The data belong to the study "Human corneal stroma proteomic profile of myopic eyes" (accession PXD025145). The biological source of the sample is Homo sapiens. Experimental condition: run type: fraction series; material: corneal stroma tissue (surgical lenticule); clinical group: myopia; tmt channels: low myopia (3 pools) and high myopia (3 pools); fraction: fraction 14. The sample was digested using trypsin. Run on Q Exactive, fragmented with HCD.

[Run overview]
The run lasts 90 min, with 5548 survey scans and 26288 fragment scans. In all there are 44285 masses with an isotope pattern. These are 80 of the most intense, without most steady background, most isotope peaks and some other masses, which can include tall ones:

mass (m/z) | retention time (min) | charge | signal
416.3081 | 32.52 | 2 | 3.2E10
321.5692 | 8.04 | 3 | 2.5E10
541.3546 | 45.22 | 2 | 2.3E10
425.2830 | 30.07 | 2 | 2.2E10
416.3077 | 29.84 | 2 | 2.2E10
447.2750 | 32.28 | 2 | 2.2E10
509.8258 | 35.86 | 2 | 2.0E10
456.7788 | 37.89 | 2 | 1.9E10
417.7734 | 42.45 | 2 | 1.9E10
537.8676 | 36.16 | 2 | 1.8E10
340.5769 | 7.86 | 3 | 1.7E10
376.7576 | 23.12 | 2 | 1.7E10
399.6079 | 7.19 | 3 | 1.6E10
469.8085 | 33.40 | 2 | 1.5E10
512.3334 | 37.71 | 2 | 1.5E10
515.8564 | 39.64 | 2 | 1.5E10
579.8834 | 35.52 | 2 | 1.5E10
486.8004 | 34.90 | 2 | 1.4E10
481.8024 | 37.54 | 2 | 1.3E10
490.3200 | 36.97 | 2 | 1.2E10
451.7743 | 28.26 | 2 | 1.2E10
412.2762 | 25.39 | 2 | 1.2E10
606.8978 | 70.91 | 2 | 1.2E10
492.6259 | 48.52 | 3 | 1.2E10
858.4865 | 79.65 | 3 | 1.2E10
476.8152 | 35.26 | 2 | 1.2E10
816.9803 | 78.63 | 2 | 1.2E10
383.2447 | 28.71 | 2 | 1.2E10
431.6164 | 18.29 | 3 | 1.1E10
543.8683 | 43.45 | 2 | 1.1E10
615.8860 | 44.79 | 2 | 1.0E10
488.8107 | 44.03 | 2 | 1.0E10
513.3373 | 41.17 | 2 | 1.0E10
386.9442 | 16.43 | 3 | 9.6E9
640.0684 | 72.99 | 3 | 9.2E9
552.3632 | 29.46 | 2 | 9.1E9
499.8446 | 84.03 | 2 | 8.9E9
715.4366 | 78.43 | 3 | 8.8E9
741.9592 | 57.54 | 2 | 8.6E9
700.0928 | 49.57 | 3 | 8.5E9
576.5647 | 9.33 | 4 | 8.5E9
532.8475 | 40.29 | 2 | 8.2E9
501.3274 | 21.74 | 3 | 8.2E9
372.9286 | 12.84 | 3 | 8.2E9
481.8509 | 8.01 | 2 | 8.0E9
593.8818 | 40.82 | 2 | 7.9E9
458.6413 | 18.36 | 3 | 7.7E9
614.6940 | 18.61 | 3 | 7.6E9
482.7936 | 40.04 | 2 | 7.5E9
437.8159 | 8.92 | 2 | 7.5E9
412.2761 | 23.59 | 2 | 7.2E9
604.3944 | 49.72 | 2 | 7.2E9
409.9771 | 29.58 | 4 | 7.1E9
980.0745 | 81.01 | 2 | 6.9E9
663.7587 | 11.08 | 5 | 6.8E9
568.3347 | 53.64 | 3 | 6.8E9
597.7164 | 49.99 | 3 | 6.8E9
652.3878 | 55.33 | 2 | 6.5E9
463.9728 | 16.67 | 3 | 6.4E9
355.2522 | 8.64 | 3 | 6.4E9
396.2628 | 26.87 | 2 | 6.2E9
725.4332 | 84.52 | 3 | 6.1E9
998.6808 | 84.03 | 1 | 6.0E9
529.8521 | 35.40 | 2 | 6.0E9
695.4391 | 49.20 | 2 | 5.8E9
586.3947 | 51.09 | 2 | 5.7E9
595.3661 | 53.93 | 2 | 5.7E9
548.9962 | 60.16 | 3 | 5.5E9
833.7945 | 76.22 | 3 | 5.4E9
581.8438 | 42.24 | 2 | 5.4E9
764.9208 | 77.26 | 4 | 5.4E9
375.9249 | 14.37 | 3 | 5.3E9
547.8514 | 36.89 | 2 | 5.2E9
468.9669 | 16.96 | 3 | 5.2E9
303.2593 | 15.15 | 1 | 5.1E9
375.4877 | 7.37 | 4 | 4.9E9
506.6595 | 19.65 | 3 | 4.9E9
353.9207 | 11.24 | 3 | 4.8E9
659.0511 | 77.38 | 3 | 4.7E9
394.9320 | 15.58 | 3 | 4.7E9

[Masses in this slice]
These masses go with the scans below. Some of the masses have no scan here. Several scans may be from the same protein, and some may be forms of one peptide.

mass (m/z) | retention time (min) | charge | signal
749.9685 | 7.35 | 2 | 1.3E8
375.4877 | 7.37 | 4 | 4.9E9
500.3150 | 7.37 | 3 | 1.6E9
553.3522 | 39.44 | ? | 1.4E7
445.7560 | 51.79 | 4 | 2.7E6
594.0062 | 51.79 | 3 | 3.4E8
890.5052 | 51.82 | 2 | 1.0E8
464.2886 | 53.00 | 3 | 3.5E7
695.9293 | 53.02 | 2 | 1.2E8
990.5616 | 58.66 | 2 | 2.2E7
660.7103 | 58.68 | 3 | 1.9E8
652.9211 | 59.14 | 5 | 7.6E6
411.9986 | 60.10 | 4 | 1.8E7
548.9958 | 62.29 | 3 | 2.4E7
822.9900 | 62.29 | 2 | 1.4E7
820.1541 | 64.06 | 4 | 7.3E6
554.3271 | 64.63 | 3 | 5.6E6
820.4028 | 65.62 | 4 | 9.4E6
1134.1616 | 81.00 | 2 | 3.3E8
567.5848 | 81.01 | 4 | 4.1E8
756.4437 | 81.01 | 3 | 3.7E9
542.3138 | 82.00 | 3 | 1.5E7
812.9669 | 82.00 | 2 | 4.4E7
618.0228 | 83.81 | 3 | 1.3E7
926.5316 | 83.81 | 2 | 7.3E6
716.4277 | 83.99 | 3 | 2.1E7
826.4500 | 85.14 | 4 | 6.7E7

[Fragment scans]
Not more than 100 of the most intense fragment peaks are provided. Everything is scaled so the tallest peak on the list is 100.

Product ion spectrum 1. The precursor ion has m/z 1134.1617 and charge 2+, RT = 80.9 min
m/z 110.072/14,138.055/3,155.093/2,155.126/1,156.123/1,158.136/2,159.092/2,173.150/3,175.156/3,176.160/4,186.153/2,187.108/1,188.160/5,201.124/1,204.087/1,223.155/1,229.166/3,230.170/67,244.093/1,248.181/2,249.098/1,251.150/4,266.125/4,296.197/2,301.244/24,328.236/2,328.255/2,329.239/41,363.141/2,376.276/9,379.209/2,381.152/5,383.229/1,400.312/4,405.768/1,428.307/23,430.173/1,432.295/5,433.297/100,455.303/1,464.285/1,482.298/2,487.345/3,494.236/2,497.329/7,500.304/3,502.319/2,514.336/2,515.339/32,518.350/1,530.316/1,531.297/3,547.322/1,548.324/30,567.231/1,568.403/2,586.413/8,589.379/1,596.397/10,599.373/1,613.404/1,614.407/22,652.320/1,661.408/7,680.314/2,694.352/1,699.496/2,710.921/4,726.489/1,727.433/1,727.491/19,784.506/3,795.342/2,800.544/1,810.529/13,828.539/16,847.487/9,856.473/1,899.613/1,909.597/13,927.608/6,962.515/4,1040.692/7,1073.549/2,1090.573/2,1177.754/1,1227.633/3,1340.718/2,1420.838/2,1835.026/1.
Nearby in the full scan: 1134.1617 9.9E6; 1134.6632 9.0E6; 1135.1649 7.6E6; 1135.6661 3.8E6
Identified fragments: {"y1 +K[TMT6plex]": 376.276, "y2 +G": 433.297, "y3 +N[Deamidated]": 548.324, "y4 +L": 661.408, "y5 +W": 847.487, "y6 +D": 962.515, "y7 +Q": 1090.573, "y8 +H": 1227.633, "y9 +L": 1340.718, "b1 +[TMT6plex]-V": 329.239, "b2 +V": 428.307, "b3 +S": 515.339, "b4 +V": 614.407, "b5 +L": 727.491, "b6 +T": 828.539, "b7 +V": 927.608, "b8 +L": 1040.692, "b9 +H": 1177.754, "b9²⁺": 589.379, "b11 +QD": 1420.838, "b11²⁺": 710.921, "b14 +WLN[Deamidated]": 1835.026, "y3-H2O": 530.316, "y3-NH3": 531.297, "y7-NH3": 1073.549, "b3-H2O": 497.329, "b4-H2O": 596.397, "b6-H2O": 810.529, "b7-H2O": 909.597, "a1": 301.244, "a2": 400.312, "a3": 487.345, "a4": 586.413, "a5": 699.496, "a6": 800.544, "a7": 899.613, "int(VS)": 187.108, "int(TV)": 201.124, "int(LH-CO)": 223.155, "int(QD)": 244.093, "int(LH)": 251.150, "int(HQ)": 266.125, "int(LHQ)": 379.209, "int(HQD)": 381.152, "int(QDW)": 430.173, "int(LHQD)": 494.236, "int(HQDW)": 567.231, "imm. H": 110.072, "imm. W": 159.092, "cleaved tag": 230.170}
Interpretation: [TMT6plex]-VVSVLTVLHQDWLN[Deamidated]GK[TMT6plex]
Probability correct: 99%
Protein: Immunoglobulin gamma-1 heavy chain (P0DOX5) (or a close relative)

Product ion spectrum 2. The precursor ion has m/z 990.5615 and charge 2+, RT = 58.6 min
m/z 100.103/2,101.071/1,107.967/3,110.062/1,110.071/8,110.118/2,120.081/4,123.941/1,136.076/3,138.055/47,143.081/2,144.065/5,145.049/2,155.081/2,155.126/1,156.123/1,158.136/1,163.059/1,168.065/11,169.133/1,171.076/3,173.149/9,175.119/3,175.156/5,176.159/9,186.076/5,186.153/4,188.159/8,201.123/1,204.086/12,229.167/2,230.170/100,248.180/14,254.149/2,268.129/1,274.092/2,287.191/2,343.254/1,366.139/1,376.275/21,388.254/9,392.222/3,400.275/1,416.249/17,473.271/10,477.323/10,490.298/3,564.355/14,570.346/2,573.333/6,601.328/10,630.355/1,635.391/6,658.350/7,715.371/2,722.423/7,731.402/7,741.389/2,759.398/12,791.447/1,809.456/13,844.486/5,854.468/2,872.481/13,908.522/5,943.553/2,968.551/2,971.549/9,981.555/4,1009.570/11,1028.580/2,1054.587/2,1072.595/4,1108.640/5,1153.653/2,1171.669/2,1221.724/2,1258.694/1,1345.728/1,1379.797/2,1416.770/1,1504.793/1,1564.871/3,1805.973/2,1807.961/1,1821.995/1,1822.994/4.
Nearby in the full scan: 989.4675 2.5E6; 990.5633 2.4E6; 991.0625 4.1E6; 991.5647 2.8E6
Identified fragments: {"y1 +K[TMT6plex]": 376.275, "y2 +T": 477.323, "y3 +S": 564.355, "y4 +A": 635.391, "y5 +S": 722.423, "y6 +S": 809.456, "y7 +V": 908.522, "y8 +T": 1009.570, "y9 +V": 1108.640, "y10 +L": 1221.724, "y12 +GT": 1379.797, "y14 +GQ": 1564.871, "b1 +[TMT6plex]-W": 416.249, "b2 +G": 473.271, "b3 +Q": 601.328, "b4 +G": 658.350, "b5 +T": 759.398, "b6 +L": 872.481, "b7 +V": 971.549, "b8 +T": 1072.595, "b9 +V": 1171.669, "b10 +S": 1258.694, "b11 +S": 1345.728, "b12 +A": 1416.770, "y6-H2O": 791.447, "b5-H2O": 741.389, "b6-H2O": 854.468, "b8-H2O": 1054.587, "b9-H2O": 1153.653, "a1": 388.254, "a3": 573.333, "a4": 630.355, "a5": 731.402, "a6": 844.486, "a7": 943.553, "p-H2O²⁺": 981.555, "int(VT)": 201.123, "imm. Q": 101.071, "cleaved tag": 230.170}
Interpretation: [TMT6plex]-WGQGTLVTVSSASTK[TMT6plex]
Probability correct: 99%
Protein: Immunoglobulin gamma-1 heavy chain (P0DOX5)

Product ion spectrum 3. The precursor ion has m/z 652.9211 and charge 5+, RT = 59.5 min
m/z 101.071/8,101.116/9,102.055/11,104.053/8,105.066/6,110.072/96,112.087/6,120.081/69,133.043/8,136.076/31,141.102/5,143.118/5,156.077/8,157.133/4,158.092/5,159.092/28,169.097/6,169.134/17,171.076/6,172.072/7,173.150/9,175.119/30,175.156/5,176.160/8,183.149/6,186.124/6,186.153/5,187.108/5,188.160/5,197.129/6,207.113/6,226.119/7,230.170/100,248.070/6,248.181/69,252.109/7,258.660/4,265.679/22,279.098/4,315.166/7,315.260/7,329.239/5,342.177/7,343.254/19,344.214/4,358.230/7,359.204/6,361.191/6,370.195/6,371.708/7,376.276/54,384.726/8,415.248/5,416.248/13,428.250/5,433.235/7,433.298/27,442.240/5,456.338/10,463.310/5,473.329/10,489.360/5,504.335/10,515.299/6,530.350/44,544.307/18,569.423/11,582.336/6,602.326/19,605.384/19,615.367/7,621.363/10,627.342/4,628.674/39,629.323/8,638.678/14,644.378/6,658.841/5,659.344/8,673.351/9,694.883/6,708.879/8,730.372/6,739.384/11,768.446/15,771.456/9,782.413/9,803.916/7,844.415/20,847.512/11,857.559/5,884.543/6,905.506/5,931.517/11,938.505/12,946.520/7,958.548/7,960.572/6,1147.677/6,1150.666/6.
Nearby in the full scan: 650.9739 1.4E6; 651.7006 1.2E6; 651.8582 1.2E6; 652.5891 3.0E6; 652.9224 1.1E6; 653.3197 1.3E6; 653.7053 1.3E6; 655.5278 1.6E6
Identified fragments: {"y1 +K[TMT6plex]": 376.276, "y2 +Q": 504.335, "y3 +T": 605.384, "y4 +Y": 768.446, "y4²⁺": 384.726, "y5 +H": 905.506, "y11²⁺": 803.916, "b1 +[TMT6plex]-W": 416.248, "b2 +Q": 544.307, "b3 +E": 673.351, "b4 +G": 730.372, "b5 +N": 844.415, "imm. Q": 101.071, "imm. E": 102.055, "imm. M": 104.053, "imm. H": 110.072, "imm. F": 120.081, "imm. C(cam)": 133.043, "imm. Y": 136.076, "imm. W": 159.092, "cleaved tag": 230.170}
Interpretation: [TMT6plex]-WQEGNVFSC[Carbamidomethyl]SVMHEALHNHYTQK[TMT6plex]
Probability correct: 85%
Protein: Immunoglobulin heavy constant gamma 4 (IGHG4, P01861)

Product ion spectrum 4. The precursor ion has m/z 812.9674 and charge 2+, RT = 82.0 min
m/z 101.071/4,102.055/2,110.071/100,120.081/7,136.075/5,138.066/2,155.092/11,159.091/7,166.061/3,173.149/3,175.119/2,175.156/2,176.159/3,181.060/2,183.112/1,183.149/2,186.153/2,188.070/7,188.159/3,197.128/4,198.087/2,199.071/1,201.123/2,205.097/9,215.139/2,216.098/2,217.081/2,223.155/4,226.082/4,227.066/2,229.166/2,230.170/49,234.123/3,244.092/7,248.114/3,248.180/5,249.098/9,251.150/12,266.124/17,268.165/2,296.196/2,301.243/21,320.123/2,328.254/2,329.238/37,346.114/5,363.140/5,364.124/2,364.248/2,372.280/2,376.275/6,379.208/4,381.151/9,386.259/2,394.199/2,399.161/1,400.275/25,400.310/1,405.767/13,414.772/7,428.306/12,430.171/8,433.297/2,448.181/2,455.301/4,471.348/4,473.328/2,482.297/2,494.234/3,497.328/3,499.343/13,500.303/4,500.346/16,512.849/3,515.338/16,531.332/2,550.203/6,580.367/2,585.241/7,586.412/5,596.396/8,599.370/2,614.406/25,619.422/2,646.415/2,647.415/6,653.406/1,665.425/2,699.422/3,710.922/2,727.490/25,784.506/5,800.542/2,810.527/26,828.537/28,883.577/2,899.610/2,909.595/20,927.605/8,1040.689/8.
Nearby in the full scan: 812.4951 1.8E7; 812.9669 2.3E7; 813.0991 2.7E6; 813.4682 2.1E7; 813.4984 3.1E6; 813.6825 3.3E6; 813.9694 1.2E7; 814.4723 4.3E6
Compared with scan 1, the neutral mass is about 642.39 Da lighter. Recurring here: scan 1's b2, b3, b4, b5, b6, b7, b8 and b11²⁺. Shifted by that mass: that scan's y5 to 205.097 (y1 here), y6 to 320.123 (y2 here), y7 to 448.181 (y3 here), y8 to 585.241 (y4 here).
Identified fragments: {"y1 +W": 205.097, "y2 +D": 320.123, "y3 +Q": 448.181, "y4 +H": 585.241, "b1 +[TMT6plex]-V": 329.238, "b2 +V": 428.306, "b3 +S": 515.338, "b4 +V": 614.406, "b5 +L": 727.490, "b6 +T": 828.537, "b7 +V": 927.605, "b8 +L": 1040.689, "b10²⁺ +HQ": 653.406, "b11²⁺ +D": 710.922, "y3-H2O": 430.171, "b3-H2O": 497.328, "b4-H2O": 596.396, "b6-H2O": 810.527, "b7-H2O": 909.595, "b9-H2O²⁺": 580.367, "a1": 301.243, "a2": 400.310, "a4": 586.412, "a6": 800.542, "a7": 899.610, "int(TV-H2O)": 183.112, "int(LT-H2O)": 197.128, "int(TV)": 201.123, "int(LT)": 215.139, "int(QD-CO)": 216.098, "int(LH-CO)": 223.155, "int(QD)": 244.092, "int(LH)": 251.150, "int(HQ)": 266.124, "int(LHQ)": 379.208, "int(HQD)": 381.151, "int(LHQD)": 494.234, "imm. Q": 101.071, "imm. H": 110.071, "imm. W": 159.091, "cleaved tag": 230.170}
Interpretation: [TMT6plex]-VVSVLTVLHQDW
Probability correct: 99%
Protein: Immunoglobulin gamma-1 heavy chain (P0DOX5) (or a close relative)

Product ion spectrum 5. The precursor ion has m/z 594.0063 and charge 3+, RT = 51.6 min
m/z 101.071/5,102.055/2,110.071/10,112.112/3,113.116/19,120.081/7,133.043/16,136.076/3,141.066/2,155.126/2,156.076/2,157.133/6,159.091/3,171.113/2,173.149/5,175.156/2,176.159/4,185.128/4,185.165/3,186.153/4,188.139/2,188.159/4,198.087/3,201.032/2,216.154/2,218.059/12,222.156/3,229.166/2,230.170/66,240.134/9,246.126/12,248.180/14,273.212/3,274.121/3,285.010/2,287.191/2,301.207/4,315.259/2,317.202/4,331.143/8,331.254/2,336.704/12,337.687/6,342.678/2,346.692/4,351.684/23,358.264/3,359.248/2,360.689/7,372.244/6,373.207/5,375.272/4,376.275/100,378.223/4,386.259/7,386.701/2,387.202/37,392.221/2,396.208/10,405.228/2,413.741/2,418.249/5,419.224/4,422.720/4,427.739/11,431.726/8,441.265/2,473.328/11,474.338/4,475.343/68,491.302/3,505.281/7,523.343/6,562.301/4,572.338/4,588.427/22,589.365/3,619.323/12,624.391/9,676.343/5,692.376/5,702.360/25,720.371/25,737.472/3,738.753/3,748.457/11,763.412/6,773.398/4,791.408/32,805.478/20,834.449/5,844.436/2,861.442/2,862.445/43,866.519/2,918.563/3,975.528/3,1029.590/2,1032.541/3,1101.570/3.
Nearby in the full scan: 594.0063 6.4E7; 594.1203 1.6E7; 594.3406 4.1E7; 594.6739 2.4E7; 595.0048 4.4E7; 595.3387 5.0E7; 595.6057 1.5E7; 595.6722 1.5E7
Identified fragments: {"y1 +K[TMT6plex]": 376.275, "y2 +V": 475.343, "y3 +L": 588.427, "y4 +C[Carbamidomethyl]": 748.457, "y5 +G": 805.478, "y6 +L": 918.563, "b1 +[TMT6plex]-S": 317.202, "b2 +T": 418.249, "b3 +S": 505.281, "b4 +G": 562.301, "b5 +G": 619.323, "b6 +T": 720.371, "b7 +A": 791.408, "b8 +A": 862.445, "b9 +L": 975.528, "b10 +G": 1032.541, "y1-H2O": 358.264, "y1-NH3": 359.248, "y9-H2O²⁺": 572.338, "b6-H2O": 702.360, "b7-H2O": 773.398, "b8-H2O": 844.436, "a6": 692.376, "a7": 763.412, "a8": 834.449, "int(AL-CO)": 157.133, "int(LG)": 171.113, "int(AL)": 185.128, "int(GC[Carbamidomethyl])": 218.059, "int(C[Carbamidomethyl]L-CO)": 246.126, "int(C[Carbamidomethyl]L)": 274.121, "int(LGC[Carbamidomethyl])": 331.143, "imm. C(cam)": 133.043, "cleaved tag": 230.170}
Interpretation: [TMT6plex]-STSGGTAALGC[Carbamidomethyl]LVK[TMT6plex]
Probability correct: 99%
Protein: Immunoglobulin gamma-1 heavy chain (P0DOX5) (or a close relative)

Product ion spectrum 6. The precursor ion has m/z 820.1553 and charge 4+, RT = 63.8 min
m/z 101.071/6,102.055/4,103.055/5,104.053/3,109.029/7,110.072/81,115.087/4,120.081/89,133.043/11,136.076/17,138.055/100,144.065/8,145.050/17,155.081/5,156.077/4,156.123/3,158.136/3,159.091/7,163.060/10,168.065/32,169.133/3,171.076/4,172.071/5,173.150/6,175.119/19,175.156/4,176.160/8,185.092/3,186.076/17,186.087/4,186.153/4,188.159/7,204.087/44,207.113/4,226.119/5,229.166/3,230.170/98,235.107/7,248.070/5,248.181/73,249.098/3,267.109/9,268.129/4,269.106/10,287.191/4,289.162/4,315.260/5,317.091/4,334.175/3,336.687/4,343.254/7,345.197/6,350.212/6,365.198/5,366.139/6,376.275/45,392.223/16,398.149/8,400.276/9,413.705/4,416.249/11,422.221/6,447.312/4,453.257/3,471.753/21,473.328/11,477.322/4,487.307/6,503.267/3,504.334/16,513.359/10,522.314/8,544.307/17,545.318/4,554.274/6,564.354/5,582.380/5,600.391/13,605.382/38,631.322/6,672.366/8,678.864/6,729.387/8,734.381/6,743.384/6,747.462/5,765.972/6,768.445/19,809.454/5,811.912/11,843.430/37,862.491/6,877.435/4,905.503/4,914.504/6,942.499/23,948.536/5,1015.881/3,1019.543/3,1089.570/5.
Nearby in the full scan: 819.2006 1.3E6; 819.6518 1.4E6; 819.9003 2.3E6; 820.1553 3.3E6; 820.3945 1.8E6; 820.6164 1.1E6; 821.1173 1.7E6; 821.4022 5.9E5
Identified fragments: {"y1 +K[TMT6plex]": 376.275, "y2 +Q": 504.334, "y3 +T": 605.382, "y4 +Y": 768.445, "y5 +H": 905.503, "y5²⁺": 453.257, "y6 +N": 1019.543, "y9²⁺ +ALH[Oxidation]": 678.864, "y10²⁺ +E": 743.384, "y11²⁺ +H": 811.912, "y12²⁺ +M": 877.435, "b1 +[TMT6plex]-W": 416.249, "b2 +Q": 544.307, "b3 +Q": 672.366, "b4 +G": 729.387, "b5 +N": 843.430, "b6 +V": 942.499, "b7 +F": 1089.570, "y2-NH3": 487.307, "y10-H2O²⁺": 734.381, "a6": 914.504, "int(VFS)": 334.175, "int(MHE)": 398.149, "imm. Q": 101.071, "imm. E": 102.055, "imm. M": 104.053, "imm. H": 110.072, "imm. F": 120.081, "imm. C(cam)": 133.043, "imm. Y": 136.076, "imm. W": 159.091, "cleaved tag": 230.170}
Interpretation: [TMT6plex]-WQQGNVFSC[Carbamidomethyl]SVMHEALH[Oxidation]NHYTQK[TMT6plex] selected as M+2
Probability correct: 90%
Protein: Immunoglobulin gamma-1 heavy chain (P0DOX5) (or a close relative)

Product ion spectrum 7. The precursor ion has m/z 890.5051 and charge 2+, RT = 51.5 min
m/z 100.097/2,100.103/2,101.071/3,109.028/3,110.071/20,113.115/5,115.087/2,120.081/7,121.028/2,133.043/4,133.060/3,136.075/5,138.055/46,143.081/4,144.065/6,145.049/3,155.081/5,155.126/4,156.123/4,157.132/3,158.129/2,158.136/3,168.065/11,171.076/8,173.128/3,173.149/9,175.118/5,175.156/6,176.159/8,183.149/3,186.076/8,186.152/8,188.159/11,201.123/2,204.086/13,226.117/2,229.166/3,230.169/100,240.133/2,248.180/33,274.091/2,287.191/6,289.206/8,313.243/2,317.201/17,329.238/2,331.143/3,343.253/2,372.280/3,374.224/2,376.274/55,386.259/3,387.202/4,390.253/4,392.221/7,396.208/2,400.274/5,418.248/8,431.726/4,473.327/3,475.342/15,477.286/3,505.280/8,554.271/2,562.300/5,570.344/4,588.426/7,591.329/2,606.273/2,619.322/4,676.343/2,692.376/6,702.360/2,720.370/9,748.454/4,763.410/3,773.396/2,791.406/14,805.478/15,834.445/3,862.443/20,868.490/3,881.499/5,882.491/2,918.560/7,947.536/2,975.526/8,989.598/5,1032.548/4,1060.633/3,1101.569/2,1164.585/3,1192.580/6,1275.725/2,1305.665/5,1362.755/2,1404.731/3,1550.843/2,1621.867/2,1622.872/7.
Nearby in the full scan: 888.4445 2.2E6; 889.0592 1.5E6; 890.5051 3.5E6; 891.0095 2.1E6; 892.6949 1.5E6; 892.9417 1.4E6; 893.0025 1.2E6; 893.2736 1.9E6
Same neutral mass as scan 5, in a different charge state and at about the same time. The peaks in common include that scan's b9, b10, y1, y2, y3, y4, y5 and y6.
Identified fragments: {"y1 +K[TMT6plex]": 376.274, "y2 +V": 475.342, "y3 +L": 588.426, "y4 +C[Carbamidomethyl]": 748.454, "y5 +G": 805.478, "y6 +L": 918.560, "y7 +A": 989.598, "y8 +A": 1060.633, "y11 +GGT": 1275.725, "y12 +S": 1362.755, "b1 +[TMT6plex]-S": 317.201, "b2 +T": 418.248, "b3 +S": 505.280, "b4 +G": 562.300, "b5 +G": 619.322, "b6 +T": 720.370, "b7 +A": 791.406, "b8 +A": 862.443, "b9 +L": 975.526, "b10 +G": 1032.548, "b11 +C[Carbamidomethyl]": 1192.580, "b12 +L": 1305.665, "b13 +V": 1404.731, "b6-H2O": 702.360, "b7-H2O": 773.396, "a1": 289.206, "a2": 390.253, "a3": 477.286, "a5": 591.329, "a6": 692.376, "a7": 763.410, "a8": 834.445, "a9": 947.536, "a11": 1164.585, "p-H2O²⁺": 881.499, "int(LGC[Carbamidomethyl])": 331.143, "imm. C(cam)": 133.043, "cleaved tag": 230.169}
Interpretation: [TMT6plex]-STSGGTAALGC[Carbamidomethyl]LVK[TMT6plex]
Probability correct: 99%
Protein: Immunoglobulin gamma-1 heavy chain (P0DOX5) (or a close relative)

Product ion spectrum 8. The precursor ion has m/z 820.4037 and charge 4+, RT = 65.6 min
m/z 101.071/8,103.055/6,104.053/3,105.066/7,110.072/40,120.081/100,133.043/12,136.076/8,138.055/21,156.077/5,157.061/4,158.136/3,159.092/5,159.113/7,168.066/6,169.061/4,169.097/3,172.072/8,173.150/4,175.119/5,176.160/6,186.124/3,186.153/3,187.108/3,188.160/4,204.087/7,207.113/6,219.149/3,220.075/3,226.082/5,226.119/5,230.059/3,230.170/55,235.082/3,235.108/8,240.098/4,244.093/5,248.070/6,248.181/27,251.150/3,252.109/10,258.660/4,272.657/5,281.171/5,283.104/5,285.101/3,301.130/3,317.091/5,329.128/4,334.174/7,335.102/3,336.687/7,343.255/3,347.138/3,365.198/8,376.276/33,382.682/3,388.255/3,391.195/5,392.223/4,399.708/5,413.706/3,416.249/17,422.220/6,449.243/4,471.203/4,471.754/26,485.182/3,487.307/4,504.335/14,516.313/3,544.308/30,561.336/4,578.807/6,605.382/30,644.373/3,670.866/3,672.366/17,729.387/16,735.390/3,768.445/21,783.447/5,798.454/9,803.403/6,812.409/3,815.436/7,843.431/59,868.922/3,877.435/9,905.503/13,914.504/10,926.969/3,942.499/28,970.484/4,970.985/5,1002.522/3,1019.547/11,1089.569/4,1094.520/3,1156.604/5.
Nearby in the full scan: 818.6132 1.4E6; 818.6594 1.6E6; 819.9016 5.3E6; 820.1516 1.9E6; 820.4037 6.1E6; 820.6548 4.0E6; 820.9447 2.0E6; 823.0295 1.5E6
Identified fragments: {"y1 +K[TMT6plex]": 376.276, "y2 +Q": 504.335, "y3 +T": 605.382, "y4 +Y": 768.445, "y5 +H": 905.503, "y6 +N": 1019.547, "y7 +H": 1156.604, "y7²⁺": 578.807, "y9²⁺ +AL": 670.866, "y10²⁺ +E": 735.390, "y12²⁺ +M[Oxidation]H": 877.435, "y13²⁺ +V": 926.969, "y14²⁺ +S": 970.484, "b1 +[TMT6plex]-W": 416.249, "b2 +Q": 544.308, "b3 +Q": 672.366, "b4 +G": 729.387, "b5 +N": 843.431, "b6 +V": 942.499, "b7 +F": 1089.569, "y2-NH3": 487.307, "y6-NH3": 1002.522, "y12-NH3²⁺": 868.922, "a1": 388.255, "a2": 516.313, "a3": 644.373, "a5": 815.436, "a6": 914.504, "int(SV-CO)": 159.113, "int(SV-H2O)": 169.097, "int(GN)": 172.072, "int(SV)": 187.108, "int(FS-CO)": 207.113, "int(SC[Carbamidomethyl]-CO)": 220.075, "int(SC[Carbamidomethyl]-H2O)": 230.059, "int(FS)": 235.108, "int(SC[Carbamidomethyl])": 248.070, "int(LH)": 251.150, "int(HN)": 252.109, "int(M[Oxidation]H)": 285.101, "int(HY)": 301.130, "int(SC[Carbamidomethyl]S-H2O)": 317.091, "int(C[Carbamidomethyl]SV-H2O)": 329.128, "int(VFS)": 334.174, "int(SC[Carbamidomethyl]S)": 335.102, "int(C[Carbamidomethyl]SV)": 347.138, "int(SVM[Oxidation]H)": 471.203, "int(M[Oxidation]HEA)": 485.182, "imm. Q": 101.071, "imm. M": 104.053, "imm. H": 110.072, "imm. F": 120.081, "imm. C(cam)": 133.043, "imm. Y": 136.076, "imm. W": 159.092, "cleaved tag": 230.170, "y14²⁺ iso1": 970.985}
Interpretation: [TMT6plex]-WQQGNVFSC[Carbamidomethyl]SVM[Oxidation]HEALHNHYTQK[TMT6plex] selected as M+3
Probability correct: 85%
Other candidates: [TMT6plex]-WQQGNVFSC[Carbamidomethyl]SVMH[Oxidation]EALHNHYTQK[TMT6plex] selected as M+3 (confidence 10%)
Protein: Immunoglobulin gamma-1 heavy chain (P0DOX5) (or a close relative)

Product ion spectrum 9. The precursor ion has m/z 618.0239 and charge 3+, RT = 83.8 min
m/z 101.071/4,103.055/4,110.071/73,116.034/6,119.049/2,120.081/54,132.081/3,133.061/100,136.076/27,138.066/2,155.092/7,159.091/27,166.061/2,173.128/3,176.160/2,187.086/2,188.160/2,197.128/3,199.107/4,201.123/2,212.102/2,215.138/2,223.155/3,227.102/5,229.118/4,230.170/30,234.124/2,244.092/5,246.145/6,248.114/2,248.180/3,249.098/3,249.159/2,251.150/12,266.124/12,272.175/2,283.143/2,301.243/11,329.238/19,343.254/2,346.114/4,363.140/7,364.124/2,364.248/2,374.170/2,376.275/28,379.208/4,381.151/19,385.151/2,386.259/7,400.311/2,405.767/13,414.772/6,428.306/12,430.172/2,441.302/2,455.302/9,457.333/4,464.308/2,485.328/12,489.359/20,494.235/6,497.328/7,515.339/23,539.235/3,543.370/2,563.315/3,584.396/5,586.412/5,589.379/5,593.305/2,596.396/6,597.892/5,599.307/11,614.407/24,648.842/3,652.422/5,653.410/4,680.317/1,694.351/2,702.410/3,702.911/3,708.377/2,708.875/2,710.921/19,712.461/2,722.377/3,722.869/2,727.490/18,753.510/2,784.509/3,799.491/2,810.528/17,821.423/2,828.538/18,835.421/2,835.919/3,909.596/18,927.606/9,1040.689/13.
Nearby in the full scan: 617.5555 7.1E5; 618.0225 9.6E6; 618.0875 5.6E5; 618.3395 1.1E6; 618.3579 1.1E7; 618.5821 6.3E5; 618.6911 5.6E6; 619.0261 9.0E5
Relative to scan 4, this peptide measures about 227.13 Da heavier. The peaks in common include that scan's b3, b4, b5, b6, b7, b8, b10²⁺ and b11²⁺.
Identified fragments: {"y1 +N": 133.061, "y2 +L": 246.145, "b1 +[TMT6plex]-V": 329.238, "b2 +V": 428.306, "b3 +S": 515.339, "b4 +V": 614.407, "b5 +L": 727.490, "b6 +T": 828.538, "b7 +V": 927.606, "b8 +L": 1040.689, "b9²⁺ +H": 589.379, "b10²⁺ +Q": 653.410, "b11²⁺ +D": 710.921, "y1-NH3": 116.034, "y2-NH3": 229.118, "b3-H2O": 497.328, "b4-H2O": 596.396, "b6-H2O": 810.528, "b7-H2O": 909.596, "b11-NH3²⁺": 702.410, "a1": 301.243, "a2": 400.311, "a4": 586.412, "int(TV-CO)": 173.128, "int(LT-H2O)": 197.128, "int(TV)": 201.123, "int(LT)": 215.138, "int(LH-CO)": 223.155, "int(QD)": 244.092, "int(LH)": 251.150, "int(HQ)": 266.124, "int(LHQ)": 379.208, "int(HQD)": 381.151, "int(QDW)": 430.172, "int(LHQD)": 494.235, "imm. Q": 101.071, "imm. H": 110.071, "imm. W": 159.091, "cleaved tag": 230.170, "b11-NH3²⁺ iso1": 702.911}
Interpretation: [TMT6plex]-VVSVLTVLHQDWLN
Probability correct: 99%
Protein: Immunoglobulin gamma-1 heavy chain (P0DOX5) (or a close relative)

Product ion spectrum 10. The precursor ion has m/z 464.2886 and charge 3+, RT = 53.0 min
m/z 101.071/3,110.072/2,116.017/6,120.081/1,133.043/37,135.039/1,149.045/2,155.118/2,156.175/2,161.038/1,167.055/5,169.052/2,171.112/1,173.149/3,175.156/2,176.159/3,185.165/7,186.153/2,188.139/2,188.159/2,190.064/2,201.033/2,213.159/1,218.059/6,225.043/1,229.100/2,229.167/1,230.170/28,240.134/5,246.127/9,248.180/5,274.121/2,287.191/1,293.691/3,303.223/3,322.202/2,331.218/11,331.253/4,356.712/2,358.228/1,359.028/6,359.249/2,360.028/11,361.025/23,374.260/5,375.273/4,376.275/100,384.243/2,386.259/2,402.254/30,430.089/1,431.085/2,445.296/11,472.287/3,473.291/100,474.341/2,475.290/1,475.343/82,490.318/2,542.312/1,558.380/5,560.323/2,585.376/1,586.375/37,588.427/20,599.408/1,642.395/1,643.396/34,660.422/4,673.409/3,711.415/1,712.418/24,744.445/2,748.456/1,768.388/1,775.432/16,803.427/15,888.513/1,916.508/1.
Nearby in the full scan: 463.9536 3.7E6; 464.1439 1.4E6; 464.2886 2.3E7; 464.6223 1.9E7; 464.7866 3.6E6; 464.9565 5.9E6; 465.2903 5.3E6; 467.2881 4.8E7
Compared with scan 7, the neutral mass is about 389.15 Da lighter. Shared peaks include that scan's y1, y2, y3 and y4. Shifted by that mass: that scan's b6 to 331.218 (b1 here), b7 to 402.254 (b2 here), b8 to 473.291 (b3 here), b9 to 586.375 (b4 here), b10 to 643.396 (b5 here).
Identified fragments: {"y1 +K[TMT6plex]": 376.275, "y2 +V": 475.343, "y3 +L": 588.427, "y4 +C[Carbamidomethyl]": 748.456, "b1 +[TMT6plex]-T": 331.218, "b2 +A": 402.254, "b3 +A": 473.291, "b4 +L": 586.375, "b5 +G": 643.396, "b6 +C[Carbamidomethyl]": 803.427, "b7 +L": 916.508, "y1-NH3": 359.249, "b2-H2O": 384.243, "a1": 303.223, "a2": 374.260, "a3": 445.296, "a4": 558.380, "a6": 775.432, "a7": 888.513, "int(LG)": 171.112, "int(LV-CO)": 185.165, "int(GC[Carbamidomethyl]-CO)": 190.064, "int(LV)": 213.159, "int(GC[Carbamidomethyl])": 218.059, "int(C[Carbamidomethyl]L-CO)": 246.127, "int(C[Carbamidomethyl]L)": 274.121, "imm. C(cam)": 133.043, "cleaved tag": 230.170}
Interpretation: [TMT6plex]-TAALGC[Carbamidomethyl]LVK[TMT6plex]
Probability correct: 99%
Protein: Immunoglobulin gamma-1 heavy chain (P0DOX5) (or a close relative)

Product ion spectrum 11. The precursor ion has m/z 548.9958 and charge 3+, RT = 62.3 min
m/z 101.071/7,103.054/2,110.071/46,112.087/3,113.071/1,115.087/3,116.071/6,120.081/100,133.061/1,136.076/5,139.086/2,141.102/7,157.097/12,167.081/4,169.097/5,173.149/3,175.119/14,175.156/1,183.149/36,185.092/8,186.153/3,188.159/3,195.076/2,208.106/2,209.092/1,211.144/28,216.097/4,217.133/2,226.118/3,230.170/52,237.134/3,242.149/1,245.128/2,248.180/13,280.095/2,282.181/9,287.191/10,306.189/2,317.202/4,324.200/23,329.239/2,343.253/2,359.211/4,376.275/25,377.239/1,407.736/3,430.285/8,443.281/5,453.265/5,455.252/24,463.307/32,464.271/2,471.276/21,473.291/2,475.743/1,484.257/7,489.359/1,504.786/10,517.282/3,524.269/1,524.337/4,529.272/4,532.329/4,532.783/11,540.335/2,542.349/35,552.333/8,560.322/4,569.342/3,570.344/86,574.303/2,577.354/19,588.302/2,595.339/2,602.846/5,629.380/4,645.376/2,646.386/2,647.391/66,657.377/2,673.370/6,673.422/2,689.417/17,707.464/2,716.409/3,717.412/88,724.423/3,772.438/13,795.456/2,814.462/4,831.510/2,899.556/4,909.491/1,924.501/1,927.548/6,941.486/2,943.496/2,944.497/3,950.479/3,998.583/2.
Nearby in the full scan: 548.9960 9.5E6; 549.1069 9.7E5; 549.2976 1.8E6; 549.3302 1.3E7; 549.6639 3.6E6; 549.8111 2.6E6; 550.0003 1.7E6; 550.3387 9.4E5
Identified fragments: {"y1 +K[TMT6plex]": 376.275, "y2 +S": 463.307, "y4 +PS": 647.391, "y4²⁺": 324.200, "y6 +LA": 831.510, "b1 +[TMT6plex]-G": 287.191, "b3 +PS": 471.276, "b4 +V": 570.344, "b5 +F": 717.412, "b6 +P": 814.462, "b7 +L": 927.548, "b8 +A": 998.583, "y3-H2O": 532.329, "y4-H2O": 629.380, "b3-H2O": 453.265, "b4-H2O": 552.333, "a3": 443.281, "a4": 542.349, "a5": 689.417, "a7": 899.556, "int(AP-CO)": 141.102, "int(PS-CO)": 157.097, "int(PS-H2O)": 167.081, "int(AP)": 169.097, "int(PL-CO)": 183.149, "int(PS)": 185.092, "int(PL)": 211.144, "int(FP-CO)": 217.133, "int(FP)": 245.128, "int(PLA)": 282.181, "imm. F": 120.081, "cleaved tag": 230.170}
Interpretation: [TMT6plex]-GPSVFPLAPSSK[TMT6plex]
Probability correct: 99%
Protein: Immunoglobulin gamma-1 heavy chain (P0DOX5) (or a close relative)

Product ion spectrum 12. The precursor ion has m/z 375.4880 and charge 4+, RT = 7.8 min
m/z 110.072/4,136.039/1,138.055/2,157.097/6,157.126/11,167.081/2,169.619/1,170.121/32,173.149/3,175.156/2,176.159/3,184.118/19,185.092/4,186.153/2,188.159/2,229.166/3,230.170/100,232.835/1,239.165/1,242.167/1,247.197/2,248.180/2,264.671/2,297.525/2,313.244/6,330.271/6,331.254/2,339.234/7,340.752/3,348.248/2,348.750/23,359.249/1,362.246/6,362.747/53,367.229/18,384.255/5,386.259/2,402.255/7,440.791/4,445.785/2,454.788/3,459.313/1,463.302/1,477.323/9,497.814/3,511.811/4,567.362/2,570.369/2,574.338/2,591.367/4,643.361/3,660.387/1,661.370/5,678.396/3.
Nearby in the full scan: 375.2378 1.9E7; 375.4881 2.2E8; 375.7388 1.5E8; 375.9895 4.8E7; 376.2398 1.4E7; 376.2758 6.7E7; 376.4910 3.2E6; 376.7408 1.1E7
Identified fragments: {"y2 +TK[TMT6plex]": 477.323, "y2²⁺": 239.165, "y3 +N": 591.367, "y4 +S": 678.396, "b1 +[TMT6plex]-H": 367.229, "b1²⁺": 184.118, "b2²⁺ +K[TMT6plex]": 362.747, "b2³⁺": 242.167, "b4²⁺ +PS": 454.788, "b5²⁺ +N": 511.811, "y1-NH3": 359.249, "y2-H2O": 459.313, "y3-NH3": 574.338, "y4-H2O": 660.387, "y4-NH3": 661.370, "b4-H2O²⁺": 445.785, "a1": 339.234, "imm. H": 110.072, "cleaved tag": 230.170}
Interpretation: [TMT6plex]-HK[TMT6plex]PSNTK[TMT6plex]
Probability correct: 98%
Protein: Immunoglobulin gamma-1 heavy chain (P0DOX5) (or a close relative)

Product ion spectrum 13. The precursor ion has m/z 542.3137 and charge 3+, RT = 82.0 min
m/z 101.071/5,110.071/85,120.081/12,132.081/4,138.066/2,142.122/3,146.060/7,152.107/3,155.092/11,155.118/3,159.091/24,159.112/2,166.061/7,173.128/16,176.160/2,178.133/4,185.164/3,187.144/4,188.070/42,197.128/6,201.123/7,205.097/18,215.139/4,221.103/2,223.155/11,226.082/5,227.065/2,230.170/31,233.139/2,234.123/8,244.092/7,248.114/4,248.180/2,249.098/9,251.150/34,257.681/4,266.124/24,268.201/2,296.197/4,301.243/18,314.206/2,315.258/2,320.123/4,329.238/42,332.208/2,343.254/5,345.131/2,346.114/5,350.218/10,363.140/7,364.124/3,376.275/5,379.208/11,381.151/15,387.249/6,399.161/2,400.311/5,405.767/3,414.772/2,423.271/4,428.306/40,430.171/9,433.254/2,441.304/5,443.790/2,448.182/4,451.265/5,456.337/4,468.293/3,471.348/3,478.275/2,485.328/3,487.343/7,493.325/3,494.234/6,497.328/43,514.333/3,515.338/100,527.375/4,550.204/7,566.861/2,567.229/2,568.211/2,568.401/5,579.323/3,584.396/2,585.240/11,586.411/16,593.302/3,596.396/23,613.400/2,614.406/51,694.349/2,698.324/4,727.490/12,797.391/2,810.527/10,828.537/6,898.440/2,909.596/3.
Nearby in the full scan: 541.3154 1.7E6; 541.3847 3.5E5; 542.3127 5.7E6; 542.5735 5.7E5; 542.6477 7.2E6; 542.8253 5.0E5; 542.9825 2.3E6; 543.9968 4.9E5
The same neutral mass as scan 4, at another charge and at about the same time. Recurring here: that scan's b3, b4, b5, b6, y1, y2, y3 and y4.
Identified fragments: {"y1 +W": 205.097, "y2 +D": 320.123, "y3 +Q": 448.182, "y4 +H": 585.240, "y5 +L": 698.324, "y6 +V": 797.391, "y7 +T": 898.440, "b1 +[TMT6plex]-V": 329.238, "b2 +V": 428.306, "b3 +S": 515.338, "b4 +V": 614.406, "b5 +L": 727.490, "b6 +T": 828.537, "y3-H2O": 430.171, "y4-H2O": 567.229, "y4-NH3": 568.211, "b3-H2O": 497.328, "b4-H2O": 596.396, "b6-H2O": 810.527, "b7-H2O": 909.596, "a1": 301.243, "a2": 400.311, "a3": 487.343, "a4": 586.411, "int(TV-CO)": 173.128, "int(LT-CO)": 187.144, "int(LT-H2O)": 197.128, "int(TV)": 201.123, "int(LT)": 215.139, "int(LH-CO)": 223.155, "int(QD)": 244.092, "int(LH)": 251.150, "int(HQ)": 266.124, "int(VLT-H2O)": 296.197, "int(VLT)": 314.206, "int(VLH)": 350.218, "int(LHQ)": 379.208, "int(HQD)": 381.151, "int(TVLH)": 451.265, "int(VLHQ)": 478.275, "int(LHQD)": 494.234, "imm. Q": 101.071, "imm. H": 110.071, "imm. W": 159.091, "cleaved tag": 230.170}
Interpretation: [TMT6plex]-VVSVLTVLHQDW
Probability correct: 99%
Protein: Immunoglobulin gamma-1 heavy chain (P0DOX5) (or a close relative)

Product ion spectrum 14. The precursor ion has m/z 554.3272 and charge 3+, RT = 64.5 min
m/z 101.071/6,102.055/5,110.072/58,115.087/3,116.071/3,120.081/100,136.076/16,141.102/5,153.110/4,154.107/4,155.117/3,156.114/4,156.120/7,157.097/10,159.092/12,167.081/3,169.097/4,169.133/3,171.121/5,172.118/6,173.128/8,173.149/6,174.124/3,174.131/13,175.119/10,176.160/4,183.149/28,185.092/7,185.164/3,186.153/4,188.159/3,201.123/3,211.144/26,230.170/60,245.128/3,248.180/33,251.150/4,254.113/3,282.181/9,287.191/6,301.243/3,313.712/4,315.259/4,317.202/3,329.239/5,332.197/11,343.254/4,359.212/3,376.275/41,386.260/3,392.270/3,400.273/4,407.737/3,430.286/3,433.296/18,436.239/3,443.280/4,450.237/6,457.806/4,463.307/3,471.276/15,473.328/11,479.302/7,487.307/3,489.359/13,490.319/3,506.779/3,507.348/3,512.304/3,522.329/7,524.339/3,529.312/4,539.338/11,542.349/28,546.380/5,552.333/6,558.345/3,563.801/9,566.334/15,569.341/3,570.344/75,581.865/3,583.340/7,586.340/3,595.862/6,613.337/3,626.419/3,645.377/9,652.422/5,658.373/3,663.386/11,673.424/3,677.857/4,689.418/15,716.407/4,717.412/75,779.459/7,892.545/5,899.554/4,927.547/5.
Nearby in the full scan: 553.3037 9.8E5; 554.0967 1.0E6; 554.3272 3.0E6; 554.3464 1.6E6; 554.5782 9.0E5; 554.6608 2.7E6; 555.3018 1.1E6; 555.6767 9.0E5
Identified fragments: none made
Interpretation: unknown

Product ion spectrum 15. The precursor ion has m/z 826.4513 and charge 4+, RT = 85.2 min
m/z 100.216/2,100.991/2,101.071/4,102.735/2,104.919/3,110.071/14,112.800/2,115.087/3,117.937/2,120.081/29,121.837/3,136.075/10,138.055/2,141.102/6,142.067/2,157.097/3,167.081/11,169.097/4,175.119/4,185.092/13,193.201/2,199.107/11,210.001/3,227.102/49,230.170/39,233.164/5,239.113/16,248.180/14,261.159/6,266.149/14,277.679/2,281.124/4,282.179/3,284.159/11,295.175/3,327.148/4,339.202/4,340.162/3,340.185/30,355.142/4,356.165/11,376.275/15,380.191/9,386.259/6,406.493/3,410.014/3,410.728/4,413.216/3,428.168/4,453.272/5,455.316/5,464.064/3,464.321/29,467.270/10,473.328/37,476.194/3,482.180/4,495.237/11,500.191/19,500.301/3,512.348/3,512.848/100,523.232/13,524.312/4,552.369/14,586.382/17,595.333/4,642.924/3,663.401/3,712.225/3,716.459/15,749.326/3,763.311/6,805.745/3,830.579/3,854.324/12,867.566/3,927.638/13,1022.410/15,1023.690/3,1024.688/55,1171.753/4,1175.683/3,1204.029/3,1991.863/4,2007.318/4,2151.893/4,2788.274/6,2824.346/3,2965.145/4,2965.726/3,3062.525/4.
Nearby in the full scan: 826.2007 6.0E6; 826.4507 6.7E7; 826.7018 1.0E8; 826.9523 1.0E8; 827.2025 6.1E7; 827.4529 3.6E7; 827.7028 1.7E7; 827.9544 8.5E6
Identified fragments: {"y1 +K[TMT6plex]": 376.275, "y2 +P": 473.328, "y3 +K[TMT6plex]": 830.579, "y4 +P": 927.638, "y4²⁺": 464.321, "y5 +P": 1024.688, "y5²⁺": 512.848, "y6 +F": 1171.753, "y6²⁺": 586.382, "y7²⁺ +L": 642.924, "y8²⁺ +F": 716.459, "b2 +TH": 239.113, "b3 +T": 340.162, "b4 +C[Carbamidomethyl]": 500.191, "b7 +PPC[Carbamidomethyl]": 854.324, "b8²⁺ +P": 476.194, "b9 +A": 1022.410, "y2-H2O": 455.316, "b4-H2O": 482.180, "int(PA-CO)": 141.102, "int(PS-CO)": 157.097, "int(PS-H2O)": 167.081, "int(PA)": 169.097, "int(PS)": 185.092, "int(PE-CO)": 199.107, "int(PE)": 227.102, "int(FL-CO)": 233.164, "int(FL)": 261.159, "int(PAP)": 266.149, "int(PSV)": 284.159, "int(PEL)": 340.185, "int(C[Carbamidomethyl]PP)": 355.142, "int(PELL)": 453.272, "int(PPC[Carbamidomethyl]PA)": 523.232, "int(PPK[TMT6plex])": 552.369, "imm. H": 110.071, "imm. F": 120.081, "cleaved tag": 230.170}
Interpretation: THTC[Carbamidomethyl]PPC[Carbamidomethyl]PAPELLGGPSVFLFPPK[TMT6plex]PK[TMT6plex]
Probability correct: 99%
Protein: Immunoglobulin gamma-1 heavy chain (P0DOX5) (or a close relative)

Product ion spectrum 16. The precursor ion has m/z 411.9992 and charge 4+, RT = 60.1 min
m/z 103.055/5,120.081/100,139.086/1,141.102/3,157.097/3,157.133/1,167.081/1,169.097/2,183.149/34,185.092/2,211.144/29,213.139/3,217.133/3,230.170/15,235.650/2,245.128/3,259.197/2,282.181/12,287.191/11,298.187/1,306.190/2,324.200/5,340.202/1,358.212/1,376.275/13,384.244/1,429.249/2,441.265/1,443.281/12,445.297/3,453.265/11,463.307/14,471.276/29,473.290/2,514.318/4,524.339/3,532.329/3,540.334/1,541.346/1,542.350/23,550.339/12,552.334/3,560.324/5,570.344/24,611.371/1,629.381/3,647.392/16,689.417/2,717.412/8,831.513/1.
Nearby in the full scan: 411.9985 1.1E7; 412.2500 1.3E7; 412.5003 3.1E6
The same neutral mass as scan 11, in a different charge state, but 2 min earlier. Shared peaks include that scan's b3, b4, b5, y1, y2, y4, y4²⁺ and y6.
Identified fragments: {"y1 +K[TMT6plex]": 376.275, "y2 +S": 463.307, "y3 +S": 550.339, "y4 +P": 647.392, "y4²⁺": 324.200, "y6 +LA": 831.513, "b1 +[TMT6plex]-G": 287.191, "b2 +P": 384.244, "b3 +S": 471.276, "b4 +V": 570.344, "b5 +F": 717.412, "y2-H2O": 445.297, "y3-H2O": 532.329, "y4-H2O": 629.381, "b3-H2O": 453.265, "b4-H2O": 552.334, "a1": 259.197, "a3": 443.281, "a4": 542.350, "a5": 689.417, "int(AP-CO)": 141.102, "int(PS-CO)": 157.097, "int(PS-H2O)": 167.081, "int(AP)": 169.097, "int(PL-CO)": 183.149, "int(PS)": 185.092, "int(PL)": 211.144, "int(FP-CO)": 217.133, "int(FP)": 245.128, "int(PLA)": 282.181, "int(FPL)": 358.212, "int(FPLA)": 429.249, "imm. F": 120.081, "cleaved tag": 230.170}
Interpretation: [TMT6plex]-GPSVFPLAPSSK[TMT6plex]
Probability correct: 99%
Protein: Immunoglobulin gamma-1 heavy chain (P0DOX5) (or a close relative)

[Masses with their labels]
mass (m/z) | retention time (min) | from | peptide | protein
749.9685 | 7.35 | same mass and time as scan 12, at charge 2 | [TMT6plex]-HK[TMT6plex]PSNTK[TMT6plex] | Immunoglobulin gamma-1 heavy chain (P0DOX5) (or a close relative)
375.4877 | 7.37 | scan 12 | [TMT6plex]-HK[TMT6plex]PSNTK[TMT6plex] | Immunoglobulin gamma-1 heavy chain (P0DOX5) (or a close relative)
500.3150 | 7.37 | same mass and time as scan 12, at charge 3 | [TMT6plex]-HK[TMT6plex]PSNTK[TMT6plex] | Immunoglobulin gamma-1 heavy chain (P0DOX5) (or a close relative)
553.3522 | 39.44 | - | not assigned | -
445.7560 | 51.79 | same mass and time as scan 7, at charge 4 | [TMT6plex]-STSGGTAALGC[Carbamidomethyl]LVK[TMT6plex] | Immunoglobulin gamma-1 heavy chain (P0DOX5) (or a close relative)
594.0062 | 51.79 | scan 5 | [TMT6plex]-STSGGTAALGC[Carbamidomethyl]LVK[TMT6plex] | Immunoglobulin gamma-1 heavy chain (P0DOX5) (or a close relative)
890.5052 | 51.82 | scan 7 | [TMT6plex]-STSGGTAALGC[Carbamidomethyl]LVK[TMT6plex] | Immunoglobulin gamma-1 heavy chain (P0DOX5) (or a close relative)
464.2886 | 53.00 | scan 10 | [TMT6plex]-TAALGC[Carbamidomethyl]LVK[TMT6plex] | Immunoglobulin gamma-1 heavy chain (P0DOX5) (or a close relative)
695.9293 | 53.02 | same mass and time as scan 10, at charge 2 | [TMT6plex]-TAALGC[Carbamidomethyl]LVK[TMT6plex] | Immunoglobulin gamma-1 heavy chain (P0DOX5) (or a close relative)
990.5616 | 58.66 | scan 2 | [TMT6plex]-WGQGTLVTVSSASTK[TMT6plex] | Immunoglobulin gamma-1 heavy chain (P0DOX5)
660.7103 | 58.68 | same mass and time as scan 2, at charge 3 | [TMT6plex]-WGQGTLVTVSSASTK[TMT6plex] | Immunoglobulin gamma-1 heavy chain (P0DOX5)
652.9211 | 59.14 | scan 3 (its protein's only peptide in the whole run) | [TMT6plex]-WQEGNVFSC[Carbamidomethyl]SVMHEALHNHYTQK[TMT6plex] | IGHG4 (rests on one peptide)
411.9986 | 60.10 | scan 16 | [TMT6plex]-GPSVFPLAPSSK[TMT6plex] | Immunoglobulin gamma-1 heavy chain (P0DOX5) (or a close relative)
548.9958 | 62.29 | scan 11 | [TMT6plex]-GPSVFPLAPSSK[TMT6plex] | Immunoglobulin gamma-1 heavy chain (P0DOX5) (or a close relative)
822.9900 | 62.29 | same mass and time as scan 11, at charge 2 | [TMT6plex]-GPSVFPLAPSSK[TMT6plex] | Immunoglobulin gamma-1 heavy chain (P0DOX5) (or a close relative)
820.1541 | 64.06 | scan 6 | [TMT6plex]-WQQGNVFSC[Carbamidomethyl]SVMHEALH[Oxidation]NHYTQK[TMT6plex] selected as M+2 | Immunoglobulin gamma-1 heavy chain (P0DOX5) (or a close relative)
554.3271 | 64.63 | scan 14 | not assigned | -
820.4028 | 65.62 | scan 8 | [TMT6plex]-WQQGNVFSC[Carbamidomethyl]SVM[Oxidation]HEALHNHYTQK[TMT6plex] selected as M+3 (site uncertain) | Immunoglobulin gamma-1 heavy chain (P0DOX5) (or a close relative)
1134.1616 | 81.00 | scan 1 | [TMT6plex]-VVSVLTVLHQDWLN[Deamidated]GK[TMT6plex] | Immunoglobulin gamma-1 heavy chain (P0DOX5) (or a close relative)
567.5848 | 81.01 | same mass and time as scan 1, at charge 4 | [TMT6plex]-VVSVLTVLHQDWLN[Deamidated]GK[TMT6plex] | Immunoglobulin gamma-1 heavy chain (P0DOX5) (or a close relative)
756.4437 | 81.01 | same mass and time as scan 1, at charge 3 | [TMT6plex]-VVSVLTVLHQDWLN[Deamidated]GK[TMT6plex] | Immunoglobulin gamma-1 heavy chain (P0DOX5) (or a close relative)
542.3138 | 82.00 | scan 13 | [TMT6plex]-VVSVLTVLHQDW | Immunoglobulin gamma-1 heavy chain (P0DOX5) (or a close relative)
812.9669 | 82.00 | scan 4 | [TMT6plex]-VVSVLTVLHQDW | Immunoglobulin gamma-1 heavy chain (P0DOX5) (or a close relative)
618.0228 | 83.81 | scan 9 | [TMT6plex]-VVSVLTVLHQDWLN | Immunoglobulin gamma-1 heavy chain (P0DOX5) (or a close relative)
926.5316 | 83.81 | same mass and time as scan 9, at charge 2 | [TMT6plex]-VVSVLTVLHQDWLN | Immunoglobulin gamma-1 heavy chain (P0DOX5) (or a close relative)
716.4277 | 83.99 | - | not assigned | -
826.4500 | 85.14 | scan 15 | THTC[Carbamidomethyl]PPC[Carbamidomethyl]PAPELLGGPSVFLFPPK[TMT6plex]PK[TMT6plex] | Immunoglobulin gamma-1 heavy chain (P0DOX5) (or a close relative)

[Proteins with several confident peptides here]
- Scans 1, 2, 4, 5, 6, 7, 8, 9, 10, 11, 12, 13, 15 and 16: 10 peptides of Immunoglobulin gamma-1 heavy chain (P0DOX5). These scans cover residues 109-149, 206-212, 225-250, 304-319 and 419-441 of its 449 residues. 9 of the peptides could also come from a close relative.